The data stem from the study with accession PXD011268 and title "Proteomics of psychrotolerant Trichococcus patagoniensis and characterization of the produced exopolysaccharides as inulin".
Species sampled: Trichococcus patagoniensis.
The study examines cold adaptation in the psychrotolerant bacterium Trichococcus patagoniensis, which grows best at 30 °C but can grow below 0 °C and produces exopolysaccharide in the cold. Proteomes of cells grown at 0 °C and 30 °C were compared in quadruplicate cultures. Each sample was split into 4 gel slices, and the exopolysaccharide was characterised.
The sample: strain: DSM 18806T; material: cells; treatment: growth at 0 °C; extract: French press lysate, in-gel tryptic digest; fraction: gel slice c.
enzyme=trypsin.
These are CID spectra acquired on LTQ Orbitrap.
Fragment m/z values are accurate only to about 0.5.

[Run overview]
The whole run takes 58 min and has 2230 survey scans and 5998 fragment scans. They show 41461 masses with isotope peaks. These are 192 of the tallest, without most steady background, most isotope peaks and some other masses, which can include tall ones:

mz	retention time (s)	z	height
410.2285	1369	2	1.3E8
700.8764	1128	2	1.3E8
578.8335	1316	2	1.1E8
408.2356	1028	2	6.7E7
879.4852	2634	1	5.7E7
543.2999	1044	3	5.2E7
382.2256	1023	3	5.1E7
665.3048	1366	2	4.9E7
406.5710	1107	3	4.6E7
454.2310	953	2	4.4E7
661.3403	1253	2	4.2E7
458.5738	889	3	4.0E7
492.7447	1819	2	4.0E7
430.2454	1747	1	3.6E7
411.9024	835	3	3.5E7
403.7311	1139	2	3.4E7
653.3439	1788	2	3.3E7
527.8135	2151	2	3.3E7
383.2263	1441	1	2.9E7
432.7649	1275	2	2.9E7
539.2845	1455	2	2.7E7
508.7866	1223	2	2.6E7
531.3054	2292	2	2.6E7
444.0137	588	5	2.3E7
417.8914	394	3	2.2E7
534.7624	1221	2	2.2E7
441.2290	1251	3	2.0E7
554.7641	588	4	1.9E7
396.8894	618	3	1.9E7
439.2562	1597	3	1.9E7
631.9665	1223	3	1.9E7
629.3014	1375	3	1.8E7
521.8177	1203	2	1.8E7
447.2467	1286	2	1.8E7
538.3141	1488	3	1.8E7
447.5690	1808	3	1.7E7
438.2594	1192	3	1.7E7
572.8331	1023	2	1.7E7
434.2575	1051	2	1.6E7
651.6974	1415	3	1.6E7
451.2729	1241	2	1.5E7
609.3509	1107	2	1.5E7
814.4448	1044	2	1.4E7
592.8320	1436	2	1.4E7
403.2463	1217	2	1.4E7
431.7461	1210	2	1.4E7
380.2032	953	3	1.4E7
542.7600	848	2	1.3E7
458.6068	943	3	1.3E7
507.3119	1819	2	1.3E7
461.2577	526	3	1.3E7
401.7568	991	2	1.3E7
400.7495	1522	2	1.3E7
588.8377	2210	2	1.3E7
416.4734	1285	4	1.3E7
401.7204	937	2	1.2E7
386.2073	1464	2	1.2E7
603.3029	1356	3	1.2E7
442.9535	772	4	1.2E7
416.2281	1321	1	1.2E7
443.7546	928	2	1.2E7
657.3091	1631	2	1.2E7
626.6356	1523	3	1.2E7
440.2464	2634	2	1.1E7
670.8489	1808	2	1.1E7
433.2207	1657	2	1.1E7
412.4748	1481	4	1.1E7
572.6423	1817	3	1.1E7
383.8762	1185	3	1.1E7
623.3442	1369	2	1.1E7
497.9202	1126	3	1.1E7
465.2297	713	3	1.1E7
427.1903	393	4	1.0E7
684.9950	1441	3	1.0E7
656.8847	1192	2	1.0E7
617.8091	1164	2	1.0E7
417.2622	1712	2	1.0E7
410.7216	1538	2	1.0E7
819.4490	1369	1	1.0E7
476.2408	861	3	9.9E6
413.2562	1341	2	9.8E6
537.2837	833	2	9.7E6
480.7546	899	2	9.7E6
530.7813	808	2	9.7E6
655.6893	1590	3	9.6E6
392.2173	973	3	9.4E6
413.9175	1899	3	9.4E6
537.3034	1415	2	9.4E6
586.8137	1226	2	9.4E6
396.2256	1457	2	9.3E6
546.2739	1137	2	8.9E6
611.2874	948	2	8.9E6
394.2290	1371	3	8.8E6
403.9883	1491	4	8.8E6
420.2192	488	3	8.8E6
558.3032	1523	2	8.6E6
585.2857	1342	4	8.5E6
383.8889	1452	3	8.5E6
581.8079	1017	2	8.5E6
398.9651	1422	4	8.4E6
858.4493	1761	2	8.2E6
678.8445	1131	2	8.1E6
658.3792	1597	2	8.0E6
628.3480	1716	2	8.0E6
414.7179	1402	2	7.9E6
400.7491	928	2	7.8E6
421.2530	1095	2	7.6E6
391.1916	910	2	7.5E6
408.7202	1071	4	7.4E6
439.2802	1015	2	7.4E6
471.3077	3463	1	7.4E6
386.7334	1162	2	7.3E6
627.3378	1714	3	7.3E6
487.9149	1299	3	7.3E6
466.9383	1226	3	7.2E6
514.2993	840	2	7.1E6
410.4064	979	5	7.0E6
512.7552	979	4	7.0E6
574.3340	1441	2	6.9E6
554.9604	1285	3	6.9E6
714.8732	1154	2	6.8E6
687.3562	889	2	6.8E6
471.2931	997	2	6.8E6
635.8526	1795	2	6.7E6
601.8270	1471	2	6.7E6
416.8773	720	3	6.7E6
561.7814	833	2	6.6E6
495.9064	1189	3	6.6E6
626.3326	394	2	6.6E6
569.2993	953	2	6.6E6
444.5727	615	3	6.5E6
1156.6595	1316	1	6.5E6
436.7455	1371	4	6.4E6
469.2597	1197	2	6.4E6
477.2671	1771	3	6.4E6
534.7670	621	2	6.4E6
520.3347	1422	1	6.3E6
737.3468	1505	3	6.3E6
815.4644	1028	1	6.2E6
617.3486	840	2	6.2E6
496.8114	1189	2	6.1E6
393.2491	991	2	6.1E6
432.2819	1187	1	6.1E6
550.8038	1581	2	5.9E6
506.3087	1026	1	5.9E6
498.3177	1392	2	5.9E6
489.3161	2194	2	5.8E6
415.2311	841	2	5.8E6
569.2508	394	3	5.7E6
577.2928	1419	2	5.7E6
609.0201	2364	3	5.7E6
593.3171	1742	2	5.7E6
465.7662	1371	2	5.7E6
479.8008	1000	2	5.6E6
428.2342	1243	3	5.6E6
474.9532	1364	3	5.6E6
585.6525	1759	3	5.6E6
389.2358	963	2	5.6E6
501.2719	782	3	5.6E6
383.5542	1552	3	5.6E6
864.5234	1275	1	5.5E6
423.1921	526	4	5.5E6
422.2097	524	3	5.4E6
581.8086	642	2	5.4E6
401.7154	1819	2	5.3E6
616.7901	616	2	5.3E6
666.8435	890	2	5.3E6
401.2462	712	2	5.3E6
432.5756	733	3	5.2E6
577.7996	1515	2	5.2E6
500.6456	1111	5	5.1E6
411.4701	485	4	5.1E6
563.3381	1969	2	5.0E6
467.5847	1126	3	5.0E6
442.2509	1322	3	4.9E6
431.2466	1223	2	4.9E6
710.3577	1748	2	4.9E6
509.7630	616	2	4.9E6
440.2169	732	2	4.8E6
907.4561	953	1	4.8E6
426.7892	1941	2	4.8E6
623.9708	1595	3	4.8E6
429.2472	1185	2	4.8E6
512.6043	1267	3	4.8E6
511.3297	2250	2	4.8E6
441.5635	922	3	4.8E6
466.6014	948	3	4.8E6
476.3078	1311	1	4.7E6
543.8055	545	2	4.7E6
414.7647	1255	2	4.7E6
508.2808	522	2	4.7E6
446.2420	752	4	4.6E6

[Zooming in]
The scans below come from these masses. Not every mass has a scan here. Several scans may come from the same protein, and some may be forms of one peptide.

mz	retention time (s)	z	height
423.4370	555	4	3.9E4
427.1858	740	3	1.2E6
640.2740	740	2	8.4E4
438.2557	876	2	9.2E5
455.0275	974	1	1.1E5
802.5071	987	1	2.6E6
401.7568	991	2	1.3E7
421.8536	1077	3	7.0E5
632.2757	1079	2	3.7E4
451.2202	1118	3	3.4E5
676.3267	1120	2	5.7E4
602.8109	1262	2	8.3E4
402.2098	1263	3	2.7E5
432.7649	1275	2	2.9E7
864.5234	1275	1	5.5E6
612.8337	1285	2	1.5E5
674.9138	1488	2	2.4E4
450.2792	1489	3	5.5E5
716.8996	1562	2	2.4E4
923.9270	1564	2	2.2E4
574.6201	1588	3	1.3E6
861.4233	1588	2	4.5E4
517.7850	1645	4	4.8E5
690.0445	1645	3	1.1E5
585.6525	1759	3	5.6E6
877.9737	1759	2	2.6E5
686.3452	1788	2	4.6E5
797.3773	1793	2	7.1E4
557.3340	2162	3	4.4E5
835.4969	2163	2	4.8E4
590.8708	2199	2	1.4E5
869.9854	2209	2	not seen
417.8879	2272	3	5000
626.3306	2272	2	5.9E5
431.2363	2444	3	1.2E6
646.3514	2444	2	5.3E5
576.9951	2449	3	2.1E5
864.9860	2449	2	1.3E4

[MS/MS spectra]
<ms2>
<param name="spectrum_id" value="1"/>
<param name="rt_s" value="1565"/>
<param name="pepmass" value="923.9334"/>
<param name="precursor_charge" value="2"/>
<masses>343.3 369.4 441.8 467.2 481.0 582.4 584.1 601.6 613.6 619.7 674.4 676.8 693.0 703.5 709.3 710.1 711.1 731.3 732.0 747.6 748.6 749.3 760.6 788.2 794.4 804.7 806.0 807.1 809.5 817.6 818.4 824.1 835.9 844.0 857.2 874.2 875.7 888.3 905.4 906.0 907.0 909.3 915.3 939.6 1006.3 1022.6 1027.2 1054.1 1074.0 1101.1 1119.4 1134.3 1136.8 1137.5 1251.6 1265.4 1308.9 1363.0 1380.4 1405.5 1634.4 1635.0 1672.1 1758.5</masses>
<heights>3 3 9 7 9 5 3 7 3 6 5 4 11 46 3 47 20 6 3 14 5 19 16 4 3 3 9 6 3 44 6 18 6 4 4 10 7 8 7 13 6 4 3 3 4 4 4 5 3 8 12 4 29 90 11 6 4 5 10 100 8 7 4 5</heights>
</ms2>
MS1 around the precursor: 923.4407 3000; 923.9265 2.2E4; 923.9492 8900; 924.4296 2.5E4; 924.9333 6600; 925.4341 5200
First choice: VLNDPGNPDTIEDYER
ID confidence: 0.99
Competing matches: none
From: Putative dehydrogenase (C8U37_11045, A0A2T5IJY0)
Assignments: {"467.2": "y3", "824.1": "y6", "1137.5": "y9", "1251.6": "y10", "1405.5": "y12", "703.5": "y12++", "760.6": "y13++", "1634.4": "y14", "817.6": "y14++", "874.2": "y15++", "441.8": "b4", "710.1": "b7", "1265.4": "b12", "1380.4": "b13", "905.4": "b9-NH3", "1006.3": "b10-NH3", "693.0": "b7-NH3 or y5-H2O", "1119.4": "b11-NH3 or y9-H2O"}

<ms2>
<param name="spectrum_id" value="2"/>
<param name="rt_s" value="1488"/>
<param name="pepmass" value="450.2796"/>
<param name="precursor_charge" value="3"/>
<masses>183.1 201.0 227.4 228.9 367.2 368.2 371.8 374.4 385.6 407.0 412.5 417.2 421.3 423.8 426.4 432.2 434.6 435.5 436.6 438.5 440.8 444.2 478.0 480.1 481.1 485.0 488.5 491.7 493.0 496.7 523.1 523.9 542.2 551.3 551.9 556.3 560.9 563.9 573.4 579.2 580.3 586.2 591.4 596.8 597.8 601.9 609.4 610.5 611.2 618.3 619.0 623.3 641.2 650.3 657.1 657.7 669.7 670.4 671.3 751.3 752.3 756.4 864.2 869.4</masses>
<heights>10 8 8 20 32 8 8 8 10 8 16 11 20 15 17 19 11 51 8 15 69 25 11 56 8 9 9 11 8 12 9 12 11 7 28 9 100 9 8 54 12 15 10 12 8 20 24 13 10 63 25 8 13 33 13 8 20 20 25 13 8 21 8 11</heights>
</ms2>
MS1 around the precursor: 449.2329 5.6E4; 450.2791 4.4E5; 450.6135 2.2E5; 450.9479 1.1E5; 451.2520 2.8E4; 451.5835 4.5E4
First choice: LDKKLTAVIYGK
ID confidence: 0.99
Competing matches: none
From: Large ribosomal subunit protein bL25 (rplY, A0A2T5IE17)
Assignments: {"367.2": "y3", "480.1": "y4", "579.2": "y5", "650.3": "y6", "751.3": "y7", "864.2": "y8", "496.7": "y9++", "560.9": "y10++", "374.4": "y10+++", "618.3": "y11++", "228.9": "b2", "385.6": "b7++", "869.4": "b8", "435.5": "b8++", "491.7": "b9++", "573.4": "b10++", "601.9": "b11++", "201.0": "a2", "368.2": "y3 M+1", "481.1": "y4 M+1", "580.3": "y5 M+1", "752.3": "y7 M+1"}

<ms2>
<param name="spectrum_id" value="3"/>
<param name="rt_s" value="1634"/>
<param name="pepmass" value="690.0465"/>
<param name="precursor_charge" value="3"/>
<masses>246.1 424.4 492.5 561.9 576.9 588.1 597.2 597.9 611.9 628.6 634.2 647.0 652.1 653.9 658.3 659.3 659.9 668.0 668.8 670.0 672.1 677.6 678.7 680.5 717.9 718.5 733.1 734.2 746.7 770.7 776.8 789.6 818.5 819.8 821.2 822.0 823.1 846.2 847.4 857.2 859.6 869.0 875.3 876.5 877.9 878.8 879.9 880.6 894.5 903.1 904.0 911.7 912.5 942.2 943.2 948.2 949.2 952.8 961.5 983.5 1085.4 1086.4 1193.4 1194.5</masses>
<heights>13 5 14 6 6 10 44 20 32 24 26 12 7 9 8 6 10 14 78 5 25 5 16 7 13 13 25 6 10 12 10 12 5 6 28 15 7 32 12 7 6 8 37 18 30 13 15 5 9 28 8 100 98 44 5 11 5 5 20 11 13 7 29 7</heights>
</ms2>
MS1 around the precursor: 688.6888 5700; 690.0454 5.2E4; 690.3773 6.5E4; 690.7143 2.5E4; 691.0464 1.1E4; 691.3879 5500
First choice: GQKLTM(ox)TVPIHLVGSEDVK
ID confidence: 0.99
Competing matches: none
From: Large ribosomal subunit protein bL25 (rplY, A0A2T5IE17)
Assignments: {"246.1": "y2", "634.2": "y6", "733.1": "y7", "846.2": "y8", "492.5": "y9++", "1193.4": "y11", "597.2": "y11++", "647.0": "y12++", "770.7": "y14++", "821.2": "y15++", "877.9": "y16++", "942.2": "y17++", "875.3": "b8", "1085.4": "b10", "611.9": "b11++", "668.8": "b12++", "717.9": "b13++", "746.7": "b14++", "911.7": "b17++", "961.5": "b18++", "588.1": "y11-H2O++", "857.2": "b8-H2O", "734.2": "y7 M+1", "876.5": "b8 M+1", "1086.4": "b10 M+1", "1194.5": "y11 M+1"}

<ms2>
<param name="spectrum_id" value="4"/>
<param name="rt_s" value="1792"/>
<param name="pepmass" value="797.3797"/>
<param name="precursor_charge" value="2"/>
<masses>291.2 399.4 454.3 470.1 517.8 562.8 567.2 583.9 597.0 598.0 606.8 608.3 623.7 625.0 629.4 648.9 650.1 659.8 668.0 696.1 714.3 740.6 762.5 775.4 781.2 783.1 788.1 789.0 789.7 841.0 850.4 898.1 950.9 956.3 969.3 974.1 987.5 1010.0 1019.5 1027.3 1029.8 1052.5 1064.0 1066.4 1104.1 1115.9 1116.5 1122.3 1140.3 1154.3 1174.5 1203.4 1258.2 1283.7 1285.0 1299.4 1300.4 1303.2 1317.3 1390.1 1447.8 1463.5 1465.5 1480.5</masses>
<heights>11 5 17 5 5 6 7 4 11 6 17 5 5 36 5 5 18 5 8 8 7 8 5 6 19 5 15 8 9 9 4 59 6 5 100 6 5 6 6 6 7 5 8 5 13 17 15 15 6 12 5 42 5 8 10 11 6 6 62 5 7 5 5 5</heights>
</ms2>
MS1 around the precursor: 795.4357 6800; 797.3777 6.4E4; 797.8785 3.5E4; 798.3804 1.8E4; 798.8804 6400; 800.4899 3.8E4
First choice: IYNSFADSEIYSGK
ID confidence: 0.99
Competing matches: none
From: Putative dehydrogenase (C8U37_11045, A0A2T5IJY0)
Assignments: {"291.2": "y3", "567.2": "y5", "898.1": "y8", "969.3": "y9", "1116.5": "y10", "1203.4": "y11", "1317.3": "y12", "1480.5": "y13", "740.6": "y13++", "625.0": "b5", "1027.3": "b9", "1140.3": "b10", "1299.4": "y12-H2O", "650.1": "y12-H2O++", "1463.5": "y13-NH3", "1122.3": "b10-H2O", "597.0": "a5", "668.0": "a6", "696.1": "y6 or b6", "788.1": "p-H2O++"}

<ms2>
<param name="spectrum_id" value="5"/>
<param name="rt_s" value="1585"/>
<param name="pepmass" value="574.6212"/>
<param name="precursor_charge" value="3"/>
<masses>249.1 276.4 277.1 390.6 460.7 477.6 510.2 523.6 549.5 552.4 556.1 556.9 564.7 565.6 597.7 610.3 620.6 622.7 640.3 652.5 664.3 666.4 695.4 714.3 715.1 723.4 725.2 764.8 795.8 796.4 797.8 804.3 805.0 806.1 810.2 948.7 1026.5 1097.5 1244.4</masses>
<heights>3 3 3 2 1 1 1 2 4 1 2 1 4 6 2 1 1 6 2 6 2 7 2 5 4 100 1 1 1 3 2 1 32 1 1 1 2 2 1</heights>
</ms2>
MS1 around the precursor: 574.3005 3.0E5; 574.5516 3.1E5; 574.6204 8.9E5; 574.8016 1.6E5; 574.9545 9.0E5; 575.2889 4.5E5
Relative to scan 4, the neutral mass is about 128.10 Da heavier. Shifted by that mass, divided by the ion's charge: scan 4's y8 to 1026.5 (y9 here), y9 to 1097.5 (y10 here), y13++ to 805.0 (y14++ here).
First choice: IYNSFADSEIYSGKK
ID confidence: 0.99
Competing matches: none
From: Putative dehydrogenase (C8U37_11045, A0A2T5IJY0)
Assignments: {"1026.5": "y9", "1097.5": "y10", "549.5": "y10++", "622.7": "y11++", "666.4": "y12++", "723.4": "y13++", "805.0": "y14++", "277.1": "b2", "652.5": "b11++", "714.3": "y13-H2O++", "249.1": "a2"}

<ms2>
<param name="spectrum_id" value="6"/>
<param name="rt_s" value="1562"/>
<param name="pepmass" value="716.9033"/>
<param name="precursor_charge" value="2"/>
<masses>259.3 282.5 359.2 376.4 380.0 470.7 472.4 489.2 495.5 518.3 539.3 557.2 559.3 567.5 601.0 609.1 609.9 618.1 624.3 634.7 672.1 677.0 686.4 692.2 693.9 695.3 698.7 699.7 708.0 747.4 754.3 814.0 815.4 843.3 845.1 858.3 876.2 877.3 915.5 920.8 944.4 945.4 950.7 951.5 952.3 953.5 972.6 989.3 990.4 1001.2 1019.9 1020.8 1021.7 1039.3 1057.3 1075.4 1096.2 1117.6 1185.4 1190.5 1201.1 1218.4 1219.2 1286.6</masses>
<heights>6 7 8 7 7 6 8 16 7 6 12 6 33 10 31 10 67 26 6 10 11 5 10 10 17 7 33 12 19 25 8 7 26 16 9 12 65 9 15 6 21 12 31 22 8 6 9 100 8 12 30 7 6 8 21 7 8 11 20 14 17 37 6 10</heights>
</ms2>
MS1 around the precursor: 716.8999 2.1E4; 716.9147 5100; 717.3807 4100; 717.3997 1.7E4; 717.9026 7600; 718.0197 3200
First choice: TITKLEEELQTK
ID confidence: 0.99
Competing matches: none
From: LysR family transcriptional regulator (C8U37_12821, A0A2T5I9I6)
Assignments: {"489.2": "y4", "618.1": "y5", "747.4": "y6", "876.2": "y7", "989.3": "y8", "1117.6": "y9", "559.3": "y9++", "1218.4": "y10", "609.9": "y10++", "557.2": "b5", "686.4": "b6", "815.4": "b7", "944.4": "b8", "1057.3": "b9", "1185.4": "b10", "1286.6": "b11", "359.2": "y3-NH3", "539.3": "b5-H2O", "1039.3": "b9-H2O", "708.0": "p-H2O++", "877.3": "y7 M+1", "945.4": "b8 M+1", "990.4": "y8 M+1", "1219.2": "y10 M+1"}

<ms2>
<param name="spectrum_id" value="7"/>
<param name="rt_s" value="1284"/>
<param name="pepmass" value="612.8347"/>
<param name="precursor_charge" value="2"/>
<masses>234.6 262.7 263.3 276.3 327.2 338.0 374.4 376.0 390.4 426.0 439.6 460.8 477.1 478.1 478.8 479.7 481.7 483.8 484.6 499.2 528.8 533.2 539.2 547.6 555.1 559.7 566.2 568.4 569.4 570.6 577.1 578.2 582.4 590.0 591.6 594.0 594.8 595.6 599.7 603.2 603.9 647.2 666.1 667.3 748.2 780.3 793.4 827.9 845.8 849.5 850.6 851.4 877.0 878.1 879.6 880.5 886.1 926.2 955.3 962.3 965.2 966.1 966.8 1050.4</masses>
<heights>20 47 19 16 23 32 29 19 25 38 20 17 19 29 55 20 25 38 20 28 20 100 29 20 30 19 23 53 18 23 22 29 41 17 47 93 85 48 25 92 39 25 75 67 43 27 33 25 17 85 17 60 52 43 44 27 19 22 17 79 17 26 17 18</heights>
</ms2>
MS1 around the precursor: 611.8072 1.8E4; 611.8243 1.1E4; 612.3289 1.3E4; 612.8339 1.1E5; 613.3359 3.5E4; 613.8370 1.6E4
First choice: YVLTTSQSGIR
ID confidence: 0.99
Competing matches: none
From: LysR family transcriptional regulator (C8U37_12821, A0A2T5I9I6)
Assignments: {"647.2": "y6", "748.2": "y7", "849.5": "y8", "962.3": "y9", "481.7": "y9++", "376.0": "b3", "477.1": "b4", "578.2": "b5", "793.4": "b7", "1050.4": "b10", "603.9": "p-H2O++", "850.6": "y8 M+1"}

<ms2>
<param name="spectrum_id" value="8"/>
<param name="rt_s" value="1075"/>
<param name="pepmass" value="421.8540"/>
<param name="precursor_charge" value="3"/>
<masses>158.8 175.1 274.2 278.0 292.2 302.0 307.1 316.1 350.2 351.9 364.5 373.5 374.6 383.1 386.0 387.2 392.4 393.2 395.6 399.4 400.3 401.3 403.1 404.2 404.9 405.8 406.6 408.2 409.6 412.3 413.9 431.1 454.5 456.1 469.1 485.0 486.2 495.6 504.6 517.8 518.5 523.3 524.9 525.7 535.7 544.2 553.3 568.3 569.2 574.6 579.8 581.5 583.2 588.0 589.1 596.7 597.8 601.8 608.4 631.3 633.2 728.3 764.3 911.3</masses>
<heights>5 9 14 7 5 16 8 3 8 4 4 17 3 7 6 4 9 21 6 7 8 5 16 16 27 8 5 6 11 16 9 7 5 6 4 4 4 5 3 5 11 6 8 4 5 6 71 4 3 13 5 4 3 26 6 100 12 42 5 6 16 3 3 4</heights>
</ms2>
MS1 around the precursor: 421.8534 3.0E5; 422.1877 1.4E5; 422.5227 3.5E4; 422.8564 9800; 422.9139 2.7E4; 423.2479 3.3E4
First choice: ASGHFMDDEVR
ID confidence: 0.99
Competing matches: none
From: Putative dehydrogenase (C8U37_11045, A0A2T5IJY0)
Assignments: {"175.1": "y1", "274.2": "y2", "403.1": "y3", "518.5": "y4", "633.2": "y5", "764.3": "y6", "911.3": "y7", "524.9": "y8++", "553.3": "y9++", "596.7": "y10++", "631.3": "b6", "307.1": "b6-H2O++", "373.5": "b7++ or y6-H2O++"}

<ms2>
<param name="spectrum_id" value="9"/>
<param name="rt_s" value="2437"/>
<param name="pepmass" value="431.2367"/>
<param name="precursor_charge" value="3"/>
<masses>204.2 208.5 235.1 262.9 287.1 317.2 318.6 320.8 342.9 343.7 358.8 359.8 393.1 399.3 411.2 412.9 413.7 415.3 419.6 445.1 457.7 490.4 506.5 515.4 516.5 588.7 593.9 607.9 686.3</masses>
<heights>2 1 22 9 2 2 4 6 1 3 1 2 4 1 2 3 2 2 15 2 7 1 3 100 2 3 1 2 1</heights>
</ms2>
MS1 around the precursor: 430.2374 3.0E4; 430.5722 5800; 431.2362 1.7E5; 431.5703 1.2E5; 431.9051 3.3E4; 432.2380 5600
First choice: DFDEVLKQLGK
ID confidence: 0.99
Competing matches: none
From: Large ribosomal subunit protein bL25 (rplY, A0A2T5IE17)
Assignments: {"445.1": "y4", "343.7": "y6++", "457.7": "y8++", "515.4": "y9++", "588.7": "y10++", "262.9": "b2", "235.1": "a2"}

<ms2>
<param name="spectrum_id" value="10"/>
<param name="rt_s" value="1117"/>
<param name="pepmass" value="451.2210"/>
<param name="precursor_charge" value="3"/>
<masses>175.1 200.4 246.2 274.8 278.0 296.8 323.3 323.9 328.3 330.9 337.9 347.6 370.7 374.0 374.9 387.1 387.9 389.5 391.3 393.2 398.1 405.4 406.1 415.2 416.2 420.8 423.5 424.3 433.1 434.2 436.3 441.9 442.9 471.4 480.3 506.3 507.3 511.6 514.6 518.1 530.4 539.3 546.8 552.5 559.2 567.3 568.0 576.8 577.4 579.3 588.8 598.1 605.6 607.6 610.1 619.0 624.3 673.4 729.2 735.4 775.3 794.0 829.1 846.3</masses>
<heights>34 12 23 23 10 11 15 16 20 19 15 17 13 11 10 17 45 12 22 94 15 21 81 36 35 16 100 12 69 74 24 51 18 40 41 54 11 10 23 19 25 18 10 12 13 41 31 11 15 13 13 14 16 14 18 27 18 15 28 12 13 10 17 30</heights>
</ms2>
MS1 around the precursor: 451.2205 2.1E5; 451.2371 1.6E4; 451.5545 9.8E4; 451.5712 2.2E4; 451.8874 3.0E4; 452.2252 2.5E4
First choice: NC(cam)KENEAIFAR
ID confidence: 0.99
Competing matches: none
From: Wyosine [tRNA(Phe)-imidazoG37] synthetase (Radical SAM superfamily) (C8U37_10851, A0A2T5IKY2)
Assignments: {"175.1": "y1", "246.2": "y2", "393.2": "y3", "506.3": "y4", "577.4": "y5", "539.3": "y9++", "323.9": "b5++", "775.3": "b6", "387.9": "b6++", "846.3": "b7", "423.5": "b7++", "480.3": "b8++", "471.4": "b8-H2O++", "507.3": "y4 M+1"}

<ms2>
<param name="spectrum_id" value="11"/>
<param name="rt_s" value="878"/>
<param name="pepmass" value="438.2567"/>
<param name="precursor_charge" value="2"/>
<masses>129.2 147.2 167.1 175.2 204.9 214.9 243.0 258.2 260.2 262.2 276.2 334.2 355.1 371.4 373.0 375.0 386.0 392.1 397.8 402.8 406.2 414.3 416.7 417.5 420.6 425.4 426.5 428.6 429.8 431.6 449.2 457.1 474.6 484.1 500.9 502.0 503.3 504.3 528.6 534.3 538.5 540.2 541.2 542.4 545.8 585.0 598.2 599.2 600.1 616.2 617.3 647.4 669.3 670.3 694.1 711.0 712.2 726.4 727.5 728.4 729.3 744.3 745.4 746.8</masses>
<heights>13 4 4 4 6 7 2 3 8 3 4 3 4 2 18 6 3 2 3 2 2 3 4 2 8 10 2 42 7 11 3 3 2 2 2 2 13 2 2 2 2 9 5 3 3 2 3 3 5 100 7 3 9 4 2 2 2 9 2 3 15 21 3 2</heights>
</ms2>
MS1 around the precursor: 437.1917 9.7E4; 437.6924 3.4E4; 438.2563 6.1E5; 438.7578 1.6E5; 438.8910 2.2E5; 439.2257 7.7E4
First choice: MKLQVEK
ID confidence: 0.95
Competing matches: none
From: Large ribosomal subunit protein bL25 (rplY, A0A2T5IE17)
Assignments: {"375.0": "y3", "503.3": "y4", "616.2": "y5", "744.3": "y6", "373.0": "b3", "600.1": "b5", "729.3": "b6", "598.2": "y5-H2O", "599.2": "y5-NH3", "726.4": "y6-H2O", "355.1": "b3-H2O", "484.1": "b4-NH3", "504.3": "y4 M+1", "617.3": "y5 M+1", "727.5": "y6-H2O M+1", "745.4": "y6 M+1"}

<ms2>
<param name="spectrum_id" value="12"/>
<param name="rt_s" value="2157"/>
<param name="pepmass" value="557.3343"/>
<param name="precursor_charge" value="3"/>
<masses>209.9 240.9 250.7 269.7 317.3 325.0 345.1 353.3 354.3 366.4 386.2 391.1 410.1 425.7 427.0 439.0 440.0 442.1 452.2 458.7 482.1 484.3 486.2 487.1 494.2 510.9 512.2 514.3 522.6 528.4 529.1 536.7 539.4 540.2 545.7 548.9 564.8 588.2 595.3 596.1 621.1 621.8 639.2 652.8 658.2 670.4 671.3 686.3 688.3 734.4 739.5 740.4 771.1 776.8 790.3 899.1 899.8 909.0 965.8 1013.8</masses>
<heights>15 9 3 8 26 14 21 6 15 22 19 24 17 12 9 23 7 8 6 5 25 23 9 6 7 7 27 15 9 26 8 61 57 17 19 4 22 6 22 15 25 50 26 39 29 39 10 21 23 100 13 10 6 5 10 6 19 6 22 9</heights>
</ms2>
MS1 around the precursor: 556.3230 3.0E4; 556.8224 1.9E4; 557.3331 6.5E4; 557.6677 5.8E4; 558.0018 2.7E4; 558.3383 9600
First choice: TTQVILKDIQQAALK
ID confidence: 0.80
Competing matches: none of these - 0.20
From: Large ribosomal subunit protein bL25 (rplY, A0A2T5IE17), if the peptide is right
Assignments: {"658.2": "y6", "386.2": "y7++", "564.8": "y10++", "621.1": "y11++", "734.4": "y13++", "670.4": "y12++ or b12++"}

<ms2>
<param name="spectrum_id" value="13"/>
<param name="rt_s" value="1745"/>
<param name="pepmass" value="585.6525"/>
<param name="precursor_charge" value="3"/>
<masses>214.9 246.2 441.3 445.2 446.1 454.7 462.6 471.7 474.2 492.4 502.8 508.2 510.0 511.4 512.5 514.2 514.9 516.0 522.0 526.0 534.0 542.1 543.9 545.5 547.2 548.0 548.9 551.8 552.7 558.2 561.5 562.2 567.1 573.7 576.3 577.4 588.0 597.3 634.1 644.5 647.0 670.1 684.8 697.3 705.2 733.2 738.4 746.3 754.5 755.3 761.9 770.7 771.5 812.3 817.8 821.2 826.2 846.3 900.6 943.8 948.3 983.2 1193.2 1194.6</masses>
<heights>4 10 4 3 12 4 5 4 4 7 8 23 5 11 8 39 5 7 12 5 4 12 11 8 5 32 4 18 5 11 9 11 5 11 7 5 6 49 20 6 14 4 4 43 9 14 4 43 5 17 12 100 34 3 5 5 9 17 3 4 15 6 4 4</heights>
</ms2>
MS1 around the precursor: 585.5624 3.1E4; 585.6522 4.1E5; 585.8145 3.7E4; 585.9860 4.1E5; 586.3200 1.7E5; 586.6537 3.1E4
Relative to scan 3, the neutral mass is about 313.18 Da lighter. The peaks in common include scan 3's y2, y6, y7, y8, y9++, y11++, y12++ and y14++. Moved by the same mass, divided by the ion's charge: scan 3's b8 to 562.2 (b5 here), b13++ to 561.5 (b10++ here), b17++ to 755.3 (b14++ here).
First choice: LTM(ox)TVPIHLVGSEDVK
ID confidence: 0.99
Competing matches: none
From: Large ribosomal subunit protein bL25 (rplY, A0A2T5IE17)
Assignments: {"246.2": "y2", "634.1": "y6", "733.2": "y7", "846.3": "y8", "492.4": "y9++", "597.3": "y11++", "647.0": "y12++", "697.3": "y13++", "770.7": "y14++", "514.2": "y14+++", "548.0": "y15+++", "214.9": "b2", "562.2": "b5", "561.5": "b10++", "755.3": "b14++", "761.9": "y14-H2O++", "812.3": "y15-H2O++", "502.8": "b9-H2O++", "746.3": "b14-H2O++", "446.1": "b8-H2O++ or b4-NH3"}

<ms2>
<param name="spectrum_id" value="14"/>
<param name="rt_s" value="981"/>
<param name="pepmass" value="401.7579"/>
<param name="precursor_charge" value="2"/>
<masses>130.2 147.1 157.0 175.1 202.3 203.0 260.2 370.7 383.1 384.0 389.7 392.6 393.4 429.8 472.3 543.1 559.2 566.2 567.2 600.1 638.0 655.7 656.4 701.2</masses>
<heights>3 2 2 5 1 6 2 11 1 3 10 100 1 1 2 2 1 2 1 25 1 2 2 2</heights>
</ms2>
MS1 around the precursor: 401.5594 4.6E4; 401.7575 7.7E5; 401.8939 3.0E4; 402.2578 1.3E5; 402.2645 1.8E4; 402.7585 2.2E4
First choice: TTQVILK
ID confidence: 0.99
Competing matches: none
From: Large ribosomal subunit protein bL25 (rplY, A0A2T5IE17)
Assignments: {"472.3": "y4", "600.1": "y5", "203.0": "b2", "130.2": "y1-NH3", "175.1": "a2", "392.6": "p-H2O++"}

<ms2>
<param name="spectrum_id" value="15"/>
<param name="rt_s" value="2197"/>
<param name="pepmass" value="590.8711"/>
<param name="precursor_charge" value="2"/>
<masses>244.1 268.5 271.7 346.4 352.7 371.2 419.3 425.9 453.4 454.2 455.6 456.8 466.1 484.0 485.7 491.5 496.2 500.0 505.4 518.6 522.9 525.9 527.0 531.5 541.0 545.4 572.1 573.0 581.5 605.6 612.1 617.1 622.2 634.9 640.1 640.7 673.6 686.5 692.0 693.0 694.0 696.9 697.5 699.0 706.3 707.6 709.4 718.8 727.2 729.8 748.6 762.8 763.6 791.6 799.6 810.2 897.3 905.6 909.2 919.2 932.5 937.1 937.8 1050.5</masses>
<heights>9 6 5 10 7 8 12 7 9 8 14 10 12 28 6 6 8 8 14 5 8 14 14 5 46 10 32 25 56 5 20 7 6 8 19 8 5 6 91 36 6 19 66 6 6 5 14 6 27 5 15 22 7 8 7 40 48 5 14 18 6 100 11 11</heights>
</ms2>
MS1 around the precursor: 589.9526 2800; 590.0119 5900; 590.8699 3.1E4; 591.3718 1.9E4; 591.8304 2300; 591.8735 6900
First choice: LGISLGVSPIPK
ID confidence: 0.99
Competing matches: none
From: Wyosine [tRNA(Phe)-imidazoG37] synthetase (Radical SAM superfamily) (C8U37_10851, A0A2T5IKY2)
Assignments: {"810.2": "y8", "897.3": "y9", "484.0": "b5", "727.2": "b8", "466.1": "b5-H2O", "541.0": "y5 or b6", "640.1": "y6 or b7", "581.5": "p-H2O++"}

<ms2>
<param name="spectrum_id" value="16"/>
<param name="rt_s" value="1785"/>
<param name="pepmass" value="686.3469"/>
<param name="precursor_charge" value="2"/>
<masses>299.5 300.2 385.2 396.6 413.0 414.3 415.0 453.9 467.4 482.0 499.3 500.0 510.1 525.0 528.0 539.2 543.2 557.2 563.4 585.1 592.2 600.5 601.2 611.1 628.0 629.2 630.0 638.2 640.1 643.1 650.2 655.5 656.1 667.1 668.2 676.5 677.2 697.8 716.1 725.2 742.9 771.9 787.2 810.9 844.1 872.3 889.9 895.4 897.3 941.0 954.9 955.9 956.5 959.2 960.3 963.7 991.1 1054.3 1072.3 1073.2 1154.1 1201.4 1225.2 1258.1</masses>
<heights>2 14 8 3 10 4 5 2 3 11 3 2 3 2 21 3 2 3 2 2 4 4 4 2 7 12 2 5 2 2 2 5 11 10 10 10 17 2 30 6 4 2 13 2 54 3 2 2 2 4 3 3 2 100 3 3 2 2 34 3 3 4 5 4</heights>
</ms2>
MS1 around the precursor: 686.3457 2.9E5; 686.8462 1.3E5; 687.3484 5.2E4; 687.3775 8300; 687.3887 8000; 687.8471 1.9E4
First choice: LGEIDGASFTYAK
ID confidence: 0.99
Competing matches: none
From: Putative dehydrogenase (C8U37_11045, A0A2T5IJY0)
Assignments: {"482.0": "y4", "629.2": "y5", "716.1": "y6", "787.2": "y7", "844.1": "y8", "959.2": "y9", "1072.3": "y10", "1201.4": "y11", "601.2": "y11++", "413.0": "b4", "528.0": "b5", "585.1": "b6", "656.1": "b7", "991.1": "b10", "611.1": "y5-H2O", "1054.3": "y10-H2O", "510.1": "b5-H2O", "638.2": "b7-H2O", "725.2": "b8-H2O", "500.0": "a5", "385.2": "y7-H2O++ or a4", "677.2": "p-H2O++", "630.0": "y5 M+1", "960.3": "y9 M+1", "1073.2": "y10 M+1"}

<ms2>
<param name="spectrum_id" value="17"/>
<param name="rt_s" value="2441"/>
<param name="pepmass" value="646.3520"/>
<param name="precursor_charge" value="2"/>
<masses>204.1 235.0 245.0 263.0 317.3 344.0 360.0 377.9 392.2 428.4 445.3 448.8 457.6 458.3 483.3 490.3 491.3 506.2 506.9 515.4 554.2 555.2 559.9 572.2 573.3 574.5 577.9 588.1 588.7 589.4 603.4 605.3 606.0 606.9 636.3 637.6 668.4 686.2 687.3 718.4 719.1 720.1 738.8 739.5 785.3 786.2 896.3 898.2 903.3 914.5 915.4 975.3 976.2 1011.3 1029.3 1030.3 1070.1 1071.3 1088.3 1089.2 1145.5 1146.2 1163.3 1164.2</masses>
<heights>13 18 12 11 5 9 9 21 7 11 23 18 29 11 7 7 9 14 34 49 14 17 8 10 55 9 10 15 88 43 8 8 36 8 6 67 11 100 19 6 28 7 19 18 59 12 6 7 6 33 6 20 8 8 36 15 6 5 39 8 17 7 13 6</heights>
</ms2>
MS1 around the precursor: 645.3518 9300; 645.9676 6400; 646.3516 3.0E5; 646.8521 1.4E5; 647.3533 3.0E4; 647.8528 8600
Same neutral mass as scan 9, in a different charge state and at about the same time. Shared peaks include that scan's b2, y4, y8++, y9++ and y10++.
First choice: DFDEVLKQLGK
ID confidence: 0.99
Competing matches: none
From: Large ribosomal subunit protein bL25 (rplY, A0A2T5IE17)
Assignments: {"204.1": "y2", "445.3": "y4", "573.3": "y5", "686.2": "y6", "785.3": "y7", "914.5": "y8", "457.6": "y8++", "1029.3": "y9", "515.4": "y9++", "588.7": "y10++", "263.0": "b2", "377.9": "b3", "506.9": "b4", "606.0": "b5", "719.1": "b6", "975.3": "b8", "1088.3": "b9", "1145.5": "b10", "896.3": "y8-H2O", "1011.3": "y9-H2O", "245.0": "b2-H2O", "360.0": "b3-H2O", "588.1": "b5-H2O", "235.0": "a2", "637.6": "p-H2O++", "574.5": "y5 M+1", "606.9": "b5 M+1", "687.3": "y6 M+1", "720.1": "b6 M+1", "786.2": "y7 M+1", "915.4": "y8 M+1", "976.2": "b8 M+1", "1030.3": "y9 M+1", "1089.2": "b9 M+1"}

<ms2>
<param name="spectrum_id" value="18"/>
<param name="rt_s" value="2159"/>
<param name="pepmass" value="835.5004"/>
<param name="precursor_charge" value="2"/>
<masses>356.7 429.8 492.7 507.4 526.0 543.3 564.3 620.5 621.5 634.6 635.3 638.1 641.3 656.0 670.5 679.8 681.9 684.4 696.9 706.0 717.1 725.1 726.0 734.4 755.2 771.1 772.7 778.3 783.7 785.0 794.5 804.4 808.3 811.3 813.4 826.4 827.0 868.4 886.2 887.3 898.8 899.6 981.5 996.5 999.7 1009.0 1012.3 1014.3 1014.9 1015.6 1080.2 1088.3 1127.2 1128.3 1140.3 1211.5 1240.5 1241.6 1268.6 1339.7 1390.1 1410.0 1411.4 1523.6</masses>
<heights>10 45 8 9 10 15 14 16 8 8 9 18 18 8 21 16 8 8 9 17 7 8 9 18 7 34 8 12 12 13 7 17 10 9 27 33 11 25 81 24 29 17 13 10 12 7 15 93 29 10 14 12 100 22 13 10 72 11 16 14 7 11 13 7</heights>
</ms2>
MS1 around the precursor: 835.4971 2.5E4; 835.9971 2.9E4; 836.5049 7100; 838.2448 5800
First choice: TTQVILKDIQQAALK
ID confidence: 0.99
Competing matches: none
From: Large ribosomal subunit protein bL25 (rplY, A0A2T5IE17)
Assignments: {"771.1": "y7", "886.2": "y8", "1014.3": "y9", "1127.2": "y10", "564.3": "y10++", "1240.5": "y11", "1339.7": "y12", "734.4": "y13++", "785.0": "y14++", "429.8": "b4", "543.3": "b5", "656.0": "b6", "1012.3": "b9", "1140.3": "b10", "1268.6": "b11", "1523.6": "b14", "725.1": "y13-H2O++", "526.0": "b5-NH3", "638.1": "b6-H2O", "826.4": "p-H2O++", "887.3": "y8 M+1", "1128.3": "y10 M+1", "1241.6": "y11 M+1"}

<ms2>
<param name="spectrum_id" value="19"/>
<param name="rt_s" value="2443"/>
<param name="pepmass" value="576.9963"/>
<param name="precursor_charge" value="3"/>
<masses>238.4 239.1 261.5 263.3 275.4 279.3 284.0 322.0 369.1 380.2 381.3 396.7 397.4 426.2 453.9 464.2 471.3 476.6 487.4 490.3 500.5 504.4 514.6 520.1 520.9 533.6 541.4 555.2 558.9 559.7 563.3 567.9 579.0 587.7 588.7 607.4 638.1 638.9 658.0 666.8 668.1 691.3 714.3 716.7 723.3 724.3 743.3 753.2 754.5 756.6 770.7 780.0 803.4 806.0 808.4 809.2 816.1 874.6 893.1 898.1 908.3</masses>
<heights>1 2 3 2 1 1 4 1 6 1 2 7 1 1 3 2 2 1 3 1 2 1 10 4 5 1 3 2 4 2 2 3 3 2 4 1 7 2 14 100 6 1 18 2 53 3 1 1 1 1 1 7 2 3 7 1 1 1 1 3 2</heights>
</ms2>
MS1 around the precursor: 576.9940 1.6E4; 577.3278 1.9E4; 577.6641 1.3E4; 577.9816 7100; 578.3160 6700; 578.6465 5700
First choice: LGIIGTSSIAHAFATAAK
ID confidence: 0.99
Competing matches: none
From: Putative dehydrogenase (C8U37_11045, A0A2T5IJY0)
Assignments: {"666.8": "y14++", "723.3": "y15++", "780.0": "y16++", "808.4": "y17++", "658.0": "y14-H2O++", "714.3": "y15-H2O++", "514.6": "y16-H2O+++ or y16-NH3+++"}

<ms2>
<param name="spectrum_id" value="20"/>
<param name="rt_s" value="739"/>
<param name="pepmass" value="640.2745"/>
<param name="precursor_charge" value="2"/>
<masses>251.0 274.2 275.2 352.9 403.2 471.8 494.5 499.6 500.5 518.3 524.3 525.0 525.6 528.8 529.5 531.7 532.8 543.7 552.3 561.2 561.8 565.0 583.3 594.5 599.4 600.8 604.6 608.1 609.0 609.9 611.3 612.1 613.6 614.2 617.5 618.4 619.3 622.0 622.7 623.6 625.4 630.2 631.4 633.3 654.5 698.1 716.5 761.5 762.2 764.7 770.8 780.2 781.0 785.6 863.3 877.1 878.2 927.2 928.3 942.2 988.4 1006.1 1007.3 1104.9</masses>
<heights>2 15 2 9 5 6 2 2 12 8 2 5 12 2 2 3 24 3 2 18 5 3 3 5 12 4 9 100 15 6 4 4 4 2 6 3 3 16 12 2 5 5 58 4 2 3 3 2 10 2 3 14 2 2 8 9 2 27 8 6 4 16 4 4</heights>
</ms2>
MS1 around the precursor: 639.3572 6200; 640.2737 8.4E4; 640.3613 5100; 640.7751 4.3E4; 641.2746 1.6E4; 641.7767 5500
Against scan 8, this peptide measures about 15.99 Da heavier. Shared peaks include that scan's y2, y3, y4 and y5. Shifted by that mass, divided by the ion's charge: that scan's y6 to 780.2, y7 to 927.2, y8++ to 532.8, y9++ to 561.2, y10++ to 604.6.
First choice: ASGHFM(ox)DDEVR
ID confidence: 0.99
Competing matches: none
From: Putative dehydrogenase (C8U37_11045, A0A2T5IJY0)
Assignments: {"274.2": "y2", "403.2": "y3", "518.3": "y4", "633.3": "y5", "780.2": "y6", "927.2": "y7", "532.8": "y8++", "561.2": "y9++", "604.6": "y10++", "352.9": "b4", "762.2": "b7", "877.1": "b8", "1006.1": "b9", "988.4": "b9-H2O", "631.4": "p-H2O++", "878.2": "b8 M+1", "928.3": "y7 M+1"}

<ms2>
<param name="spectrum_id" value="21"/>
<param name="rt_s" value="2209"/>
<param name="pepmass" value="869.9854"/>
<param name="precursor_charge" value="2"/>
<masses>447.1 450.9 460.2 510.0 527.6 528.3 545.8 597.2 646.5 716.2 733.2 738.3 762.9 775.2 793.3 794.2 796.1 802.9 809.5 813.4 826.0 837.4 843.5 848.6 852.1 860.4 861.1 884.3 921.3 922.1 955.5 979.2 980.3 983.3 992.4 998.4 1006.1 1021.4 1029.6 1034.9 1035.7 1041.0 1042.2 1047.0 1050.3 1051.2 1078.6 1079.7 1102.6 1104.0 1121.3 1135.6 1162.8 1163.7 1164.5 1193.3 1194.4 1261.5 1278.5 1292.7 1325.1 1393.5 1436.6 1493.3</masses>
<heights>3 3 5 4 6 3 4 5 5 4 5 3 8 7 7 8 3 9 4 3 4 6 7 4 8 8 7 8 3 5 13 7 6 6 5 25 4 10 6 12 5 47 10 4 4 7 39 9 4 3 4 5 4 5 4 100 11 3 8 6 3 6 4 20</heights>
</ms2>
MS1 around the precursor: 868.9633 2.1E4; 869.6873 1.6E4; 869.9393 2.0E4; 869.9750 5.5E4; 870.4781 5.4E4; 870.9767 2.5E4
Against scan 13, this peptide measures about 15.98 Da lighter. Shared peaks include scan 13's y7 and y11++. Shifted by that mass, divided by the ion's charge: scan 13's y14++ to 762.9.
First choice: LTMTVPIHLVGSEDVK
ID confidence: 0.90
Competing matches: none
From: Large ribosomal subunit protein bL25 (rplY, A0A2T5IE17)
Assignments: {"733.2": "y7", "983.3": "y9", "1193.3": "y11", "597.2": "y11++", "1393.5": "y13", "762.9": "y14++", "447.1": "b4", "1493.3": "b14", "716.2": "y7-NH3", "738.3": "b7-H2O", "1194.4": "y11 M+1"}

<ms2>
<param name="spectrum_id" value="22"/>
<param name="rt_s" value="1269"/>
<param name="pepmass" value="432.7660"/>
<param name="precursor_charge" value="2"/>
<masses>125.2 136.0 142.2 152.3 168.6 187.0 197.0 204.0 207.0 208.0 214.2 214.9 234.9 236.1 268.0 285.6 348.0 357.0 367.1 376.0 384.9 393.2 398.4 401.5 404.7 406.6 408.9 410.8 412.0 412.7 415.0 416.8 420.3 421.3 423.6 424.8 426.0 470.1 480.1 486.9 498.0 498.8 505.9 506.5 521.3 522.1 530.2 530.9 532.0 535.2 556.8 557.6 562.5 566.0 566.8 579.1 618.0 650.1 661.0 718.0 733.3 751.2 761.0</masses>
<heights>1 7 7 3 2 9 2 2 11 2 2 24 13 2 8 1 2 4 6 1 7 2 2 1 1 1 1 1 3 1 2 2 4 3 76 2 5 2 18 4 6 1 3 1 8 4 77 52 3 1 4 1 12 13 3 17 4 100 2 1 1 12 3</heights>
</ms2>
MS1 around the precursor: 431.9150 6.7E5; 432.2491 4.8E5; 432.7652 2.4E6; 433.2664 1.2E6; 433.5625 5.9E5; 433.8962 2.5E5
Against scan 2, the neutral mass is about 484.30 Da lighter. Shared peaks include that scan's y4, y5, y6 and y7. Shifted by that mass: that scan's b8 to 384.9 (b4 here).
First choice: LTAVIYGK
ID confidence: 0.99
Competing matches: none
From: Large ribosomal subunit protein bL25 (rplY, A0A2T5IE17)
Assignments: {"480.1": "y4", "579.1": "y5", "650.1": "y6", "751.2": "y7", "214.9": "b2", "384.9": "b4", "498.0": "b5", "268.0": "b3-H2O", "187.0": "a2", "357.0": "a4", "423.6": "p-H2O++", "498.8": "b5 M+1"}

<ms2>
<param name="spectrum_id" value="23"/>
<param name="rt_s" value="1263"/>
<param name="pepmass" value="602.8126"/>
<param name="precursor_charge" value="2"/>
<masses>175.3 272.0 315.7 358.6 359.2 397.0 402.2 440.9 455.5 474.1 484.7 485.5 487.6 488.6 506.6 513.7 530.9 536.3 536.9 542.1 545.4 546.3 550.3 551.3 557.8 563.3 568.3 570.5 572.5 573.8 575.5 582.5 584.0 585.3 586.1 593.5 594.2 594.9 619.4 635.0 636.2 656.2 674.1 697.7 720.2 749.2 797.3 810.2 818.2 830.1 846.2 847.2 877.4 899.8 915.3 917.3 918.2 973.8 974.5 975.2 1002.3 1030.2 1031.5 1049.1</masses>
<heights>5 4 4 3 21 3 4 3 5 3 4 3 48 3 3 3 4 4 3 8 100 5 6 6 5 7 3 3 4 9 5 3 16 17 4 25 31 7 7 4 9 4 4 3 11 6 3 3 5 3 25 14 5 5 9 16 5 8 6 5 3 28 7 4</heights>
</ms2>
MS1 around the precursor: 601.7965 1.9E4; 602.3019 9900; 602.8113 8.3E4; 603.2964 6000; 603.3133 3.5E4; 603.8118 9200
First choice: DVNRTMEALR
ID confidence: 0.99
Competing matches: none
From: Putative dehydrogenase (C8U37_11045, A0A2T5IJY0)
Assignments: {"359.2": "y3", "720.2": "y6", "545.4": "y9++", "846.2": "b7", "917.3": "b8", "1030.2": "b9", "593.5": "p-H2O++", "847.2": "b7 M+1", "918.2": "b8 M+1"}

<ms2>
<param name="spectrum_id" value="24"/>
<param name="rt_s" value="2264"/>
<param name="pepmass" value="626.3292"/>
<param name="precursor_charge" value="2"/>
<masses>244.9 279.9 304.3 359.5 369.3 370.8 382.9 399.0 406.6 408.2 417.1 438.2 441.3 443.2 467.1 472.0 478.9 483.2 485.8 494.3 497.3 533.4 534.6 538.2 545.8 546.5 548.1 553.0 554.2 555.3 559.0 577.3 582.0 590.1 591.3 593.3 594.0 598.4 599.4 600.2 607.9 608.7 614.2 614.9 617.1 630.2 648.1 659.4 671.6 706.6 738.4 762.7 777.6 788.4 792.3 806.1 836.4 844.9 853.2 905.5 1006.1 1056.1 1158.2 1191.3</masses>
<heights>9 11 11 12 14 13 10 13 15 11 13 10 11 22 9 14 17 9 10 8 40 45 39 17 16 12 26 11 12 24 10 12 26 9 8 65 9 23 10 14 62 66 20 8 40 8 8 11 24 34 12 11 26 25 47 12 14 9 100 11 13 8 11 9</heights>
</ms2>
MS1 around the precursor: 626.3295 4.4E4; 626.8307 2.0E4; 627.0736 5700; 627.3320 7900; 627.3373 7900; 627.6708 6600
First choice: ANNVFLFEAAR
ID confidence: 0.99
Competing matches: none
From: Putative dehydrogenase (C8U37_11045, A0A2T5IJY0)
Assignments: {"593.3": "y5", "706.6": "y6", "853.2": "y7", "399.0": "b4", "659.4": "b6", "788.4": "b7-H2O", "617.1": "p-H2O++"}

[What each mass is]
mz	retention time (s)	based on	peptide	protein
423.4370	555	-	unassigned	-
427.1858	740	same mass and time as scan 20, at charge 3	ASGHFM(ox)DDEVR	Putative dehydrogenase (A0A2T5IJY0)
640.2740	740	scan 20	ASGHFM(ox)DDEVR	Putative dehydrogenase (A0A2T5IJY0)
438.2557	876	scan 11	MKLQVEK	rplY
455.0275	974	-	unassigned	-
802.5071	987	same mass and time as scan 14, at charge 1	TTQVILK	rplY
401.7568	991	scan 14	TTQVILK	rplY
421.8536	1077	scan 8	ASGHFMDDEVR	Putative dehydrogenase (A0A2T5IJY0)
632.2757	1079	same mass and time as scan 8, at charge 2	ASGHFMDDEVR	Putative dehydrogenase (A0A2T5IJY0)
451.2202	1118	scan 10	NC(cam)KENEAIFAR	Wyosine [tRNA(Phe)-imidazoG37] synthetase (Radical SAM superfamily) (A0A2T5IKY2)
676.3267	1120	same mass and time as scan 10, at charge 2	NC(cam)KENEAIFAR	Wyosine [tRNA(Phe)-imidazoG37] synthetase (Radical SAM superfamily) (A0A2T5IKY2)
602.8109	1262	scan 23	DVNRTMEALR	Putative dehydrogenase (A0A2T5IJY0)
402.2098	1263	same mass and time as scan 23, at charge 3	DVNRTMEALR	Putative dehydrogenase (A0A2T5IJY0)
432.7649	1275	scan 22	LTAVIYGK	rplY
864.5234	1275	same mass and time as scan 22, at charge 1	LTAVIYGK	rplY
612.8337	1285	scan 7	YVLTTSQSGIR	LysR family transcriptional regulator (A0A2T5I9I6)
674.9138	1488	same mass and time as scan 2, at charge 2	LDKKLTAVIYGK	rplY
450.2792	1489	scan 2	LDKKLTAVIYGK	rplY
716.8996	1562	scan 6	TITKLEEELQTK	LysR family transcriptional regulator (A0A2T5I9I6)
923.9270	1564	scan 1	VLNDPGNPDTIEDYER	Putative dehydrogenase (A0A2T5IJY0)
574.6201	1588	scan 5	IYNSFADSEIYSGKK	Putative dehydrogenase (A0A2T5IJY0)
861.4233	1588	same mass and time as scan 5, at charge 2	IYNSFADSEIYSGKK	Putative dehydrogenase (A0A2T5IJY0)
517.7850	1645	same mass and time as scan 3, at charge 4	GQKLTM(ox)TVPIHLVGSEDVK	rplY
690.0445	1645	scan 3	GQKLTM(ox)TVPIHLVGSEDVK	rplY
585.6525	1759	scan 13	LTM(ox)TVPIHLVGSEDVK	rplY
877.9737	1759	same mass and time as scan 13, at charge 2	LTM(ox)TVPIHLVGSEDVK	rplY
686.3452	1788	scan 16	LGEIDGASFTYAK	Putative dehydrogenase (A0A2T5IJY0)
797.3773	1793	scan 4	IYNSFADSEIYSGK	Putative dehydrogenase (A0A2T5IJY0)
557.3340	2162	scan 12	TTQVILKDIQQAALK (uncertain)	rplY, if the peptide is right
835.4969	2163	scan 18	TTQVILKDIQQAALK	rplY
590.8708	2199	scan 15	LGISLGVSPIPK	Wyosine [tRNA(Phe)-imidazoG37] synthetase (Radical SAM superfamily) (A0A2T5IKY2)
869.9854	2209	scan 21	LTMTVPIHLVGSEDVK	rplY
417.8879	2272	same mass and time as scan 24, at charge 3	ANNVFLFEAAR	Putative dehydrogenase (A0A2T5IJY0)
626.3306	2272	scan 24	ANNVFLFEAAR	Putative dehydrogenase (A0A2T5IJY0)
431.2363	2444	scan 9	DFDEVLKQLGK	rplY
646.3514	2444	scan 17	DFDEVLKQLGK	rplY
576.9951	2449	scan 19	LGIIGTSSIAHAFATAAK	Putative dehydrogenase (A0A2T5IJY0)
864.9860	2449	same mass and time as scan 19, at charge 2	LGIIGTSSIAHAFATAAK	Putative dehydrogenase (A0A2T5IJY0)

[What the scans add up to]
- Scans 1, 4, 5, 8, 16, 19, 20, 23 and 24: 8 peptides of Putative dehydrogenase (C8U37_11045, A0A2T5IJY0). These scans cover residues 4-21, 112-122, 139-151, 231-245, 275-285, 290-305 and 312-321 of its 331 residues.
- Scans 2, 3, 9, 11, 13, 14, 17, 18, 21 and 22: 8 peptides of Large ribosomal subunit protein bL25 (rplY, A0A2T5IE17). These scans cover residues 1-7, 21-32, 45-55, 68-82 and 96-114 of its 198 residues. Scan 12 may belong here too.
- Scans 6 and 7: 2 peptides of LysR family transcriptional regulator (C8U37_12821, A0A2T5I9I6). These scans cover residues 37-48 and 200-210 of its 309 residues.
- Scans 10 and 15: 2 peptides of Wyosine [tRNA(Phe)-imidazoG37] synthetase (Radical SAM superfamily) (C8U37_10851, A0A2T5IKY2). These scans cover residues 16-27 and 277-287 of its 308 residues.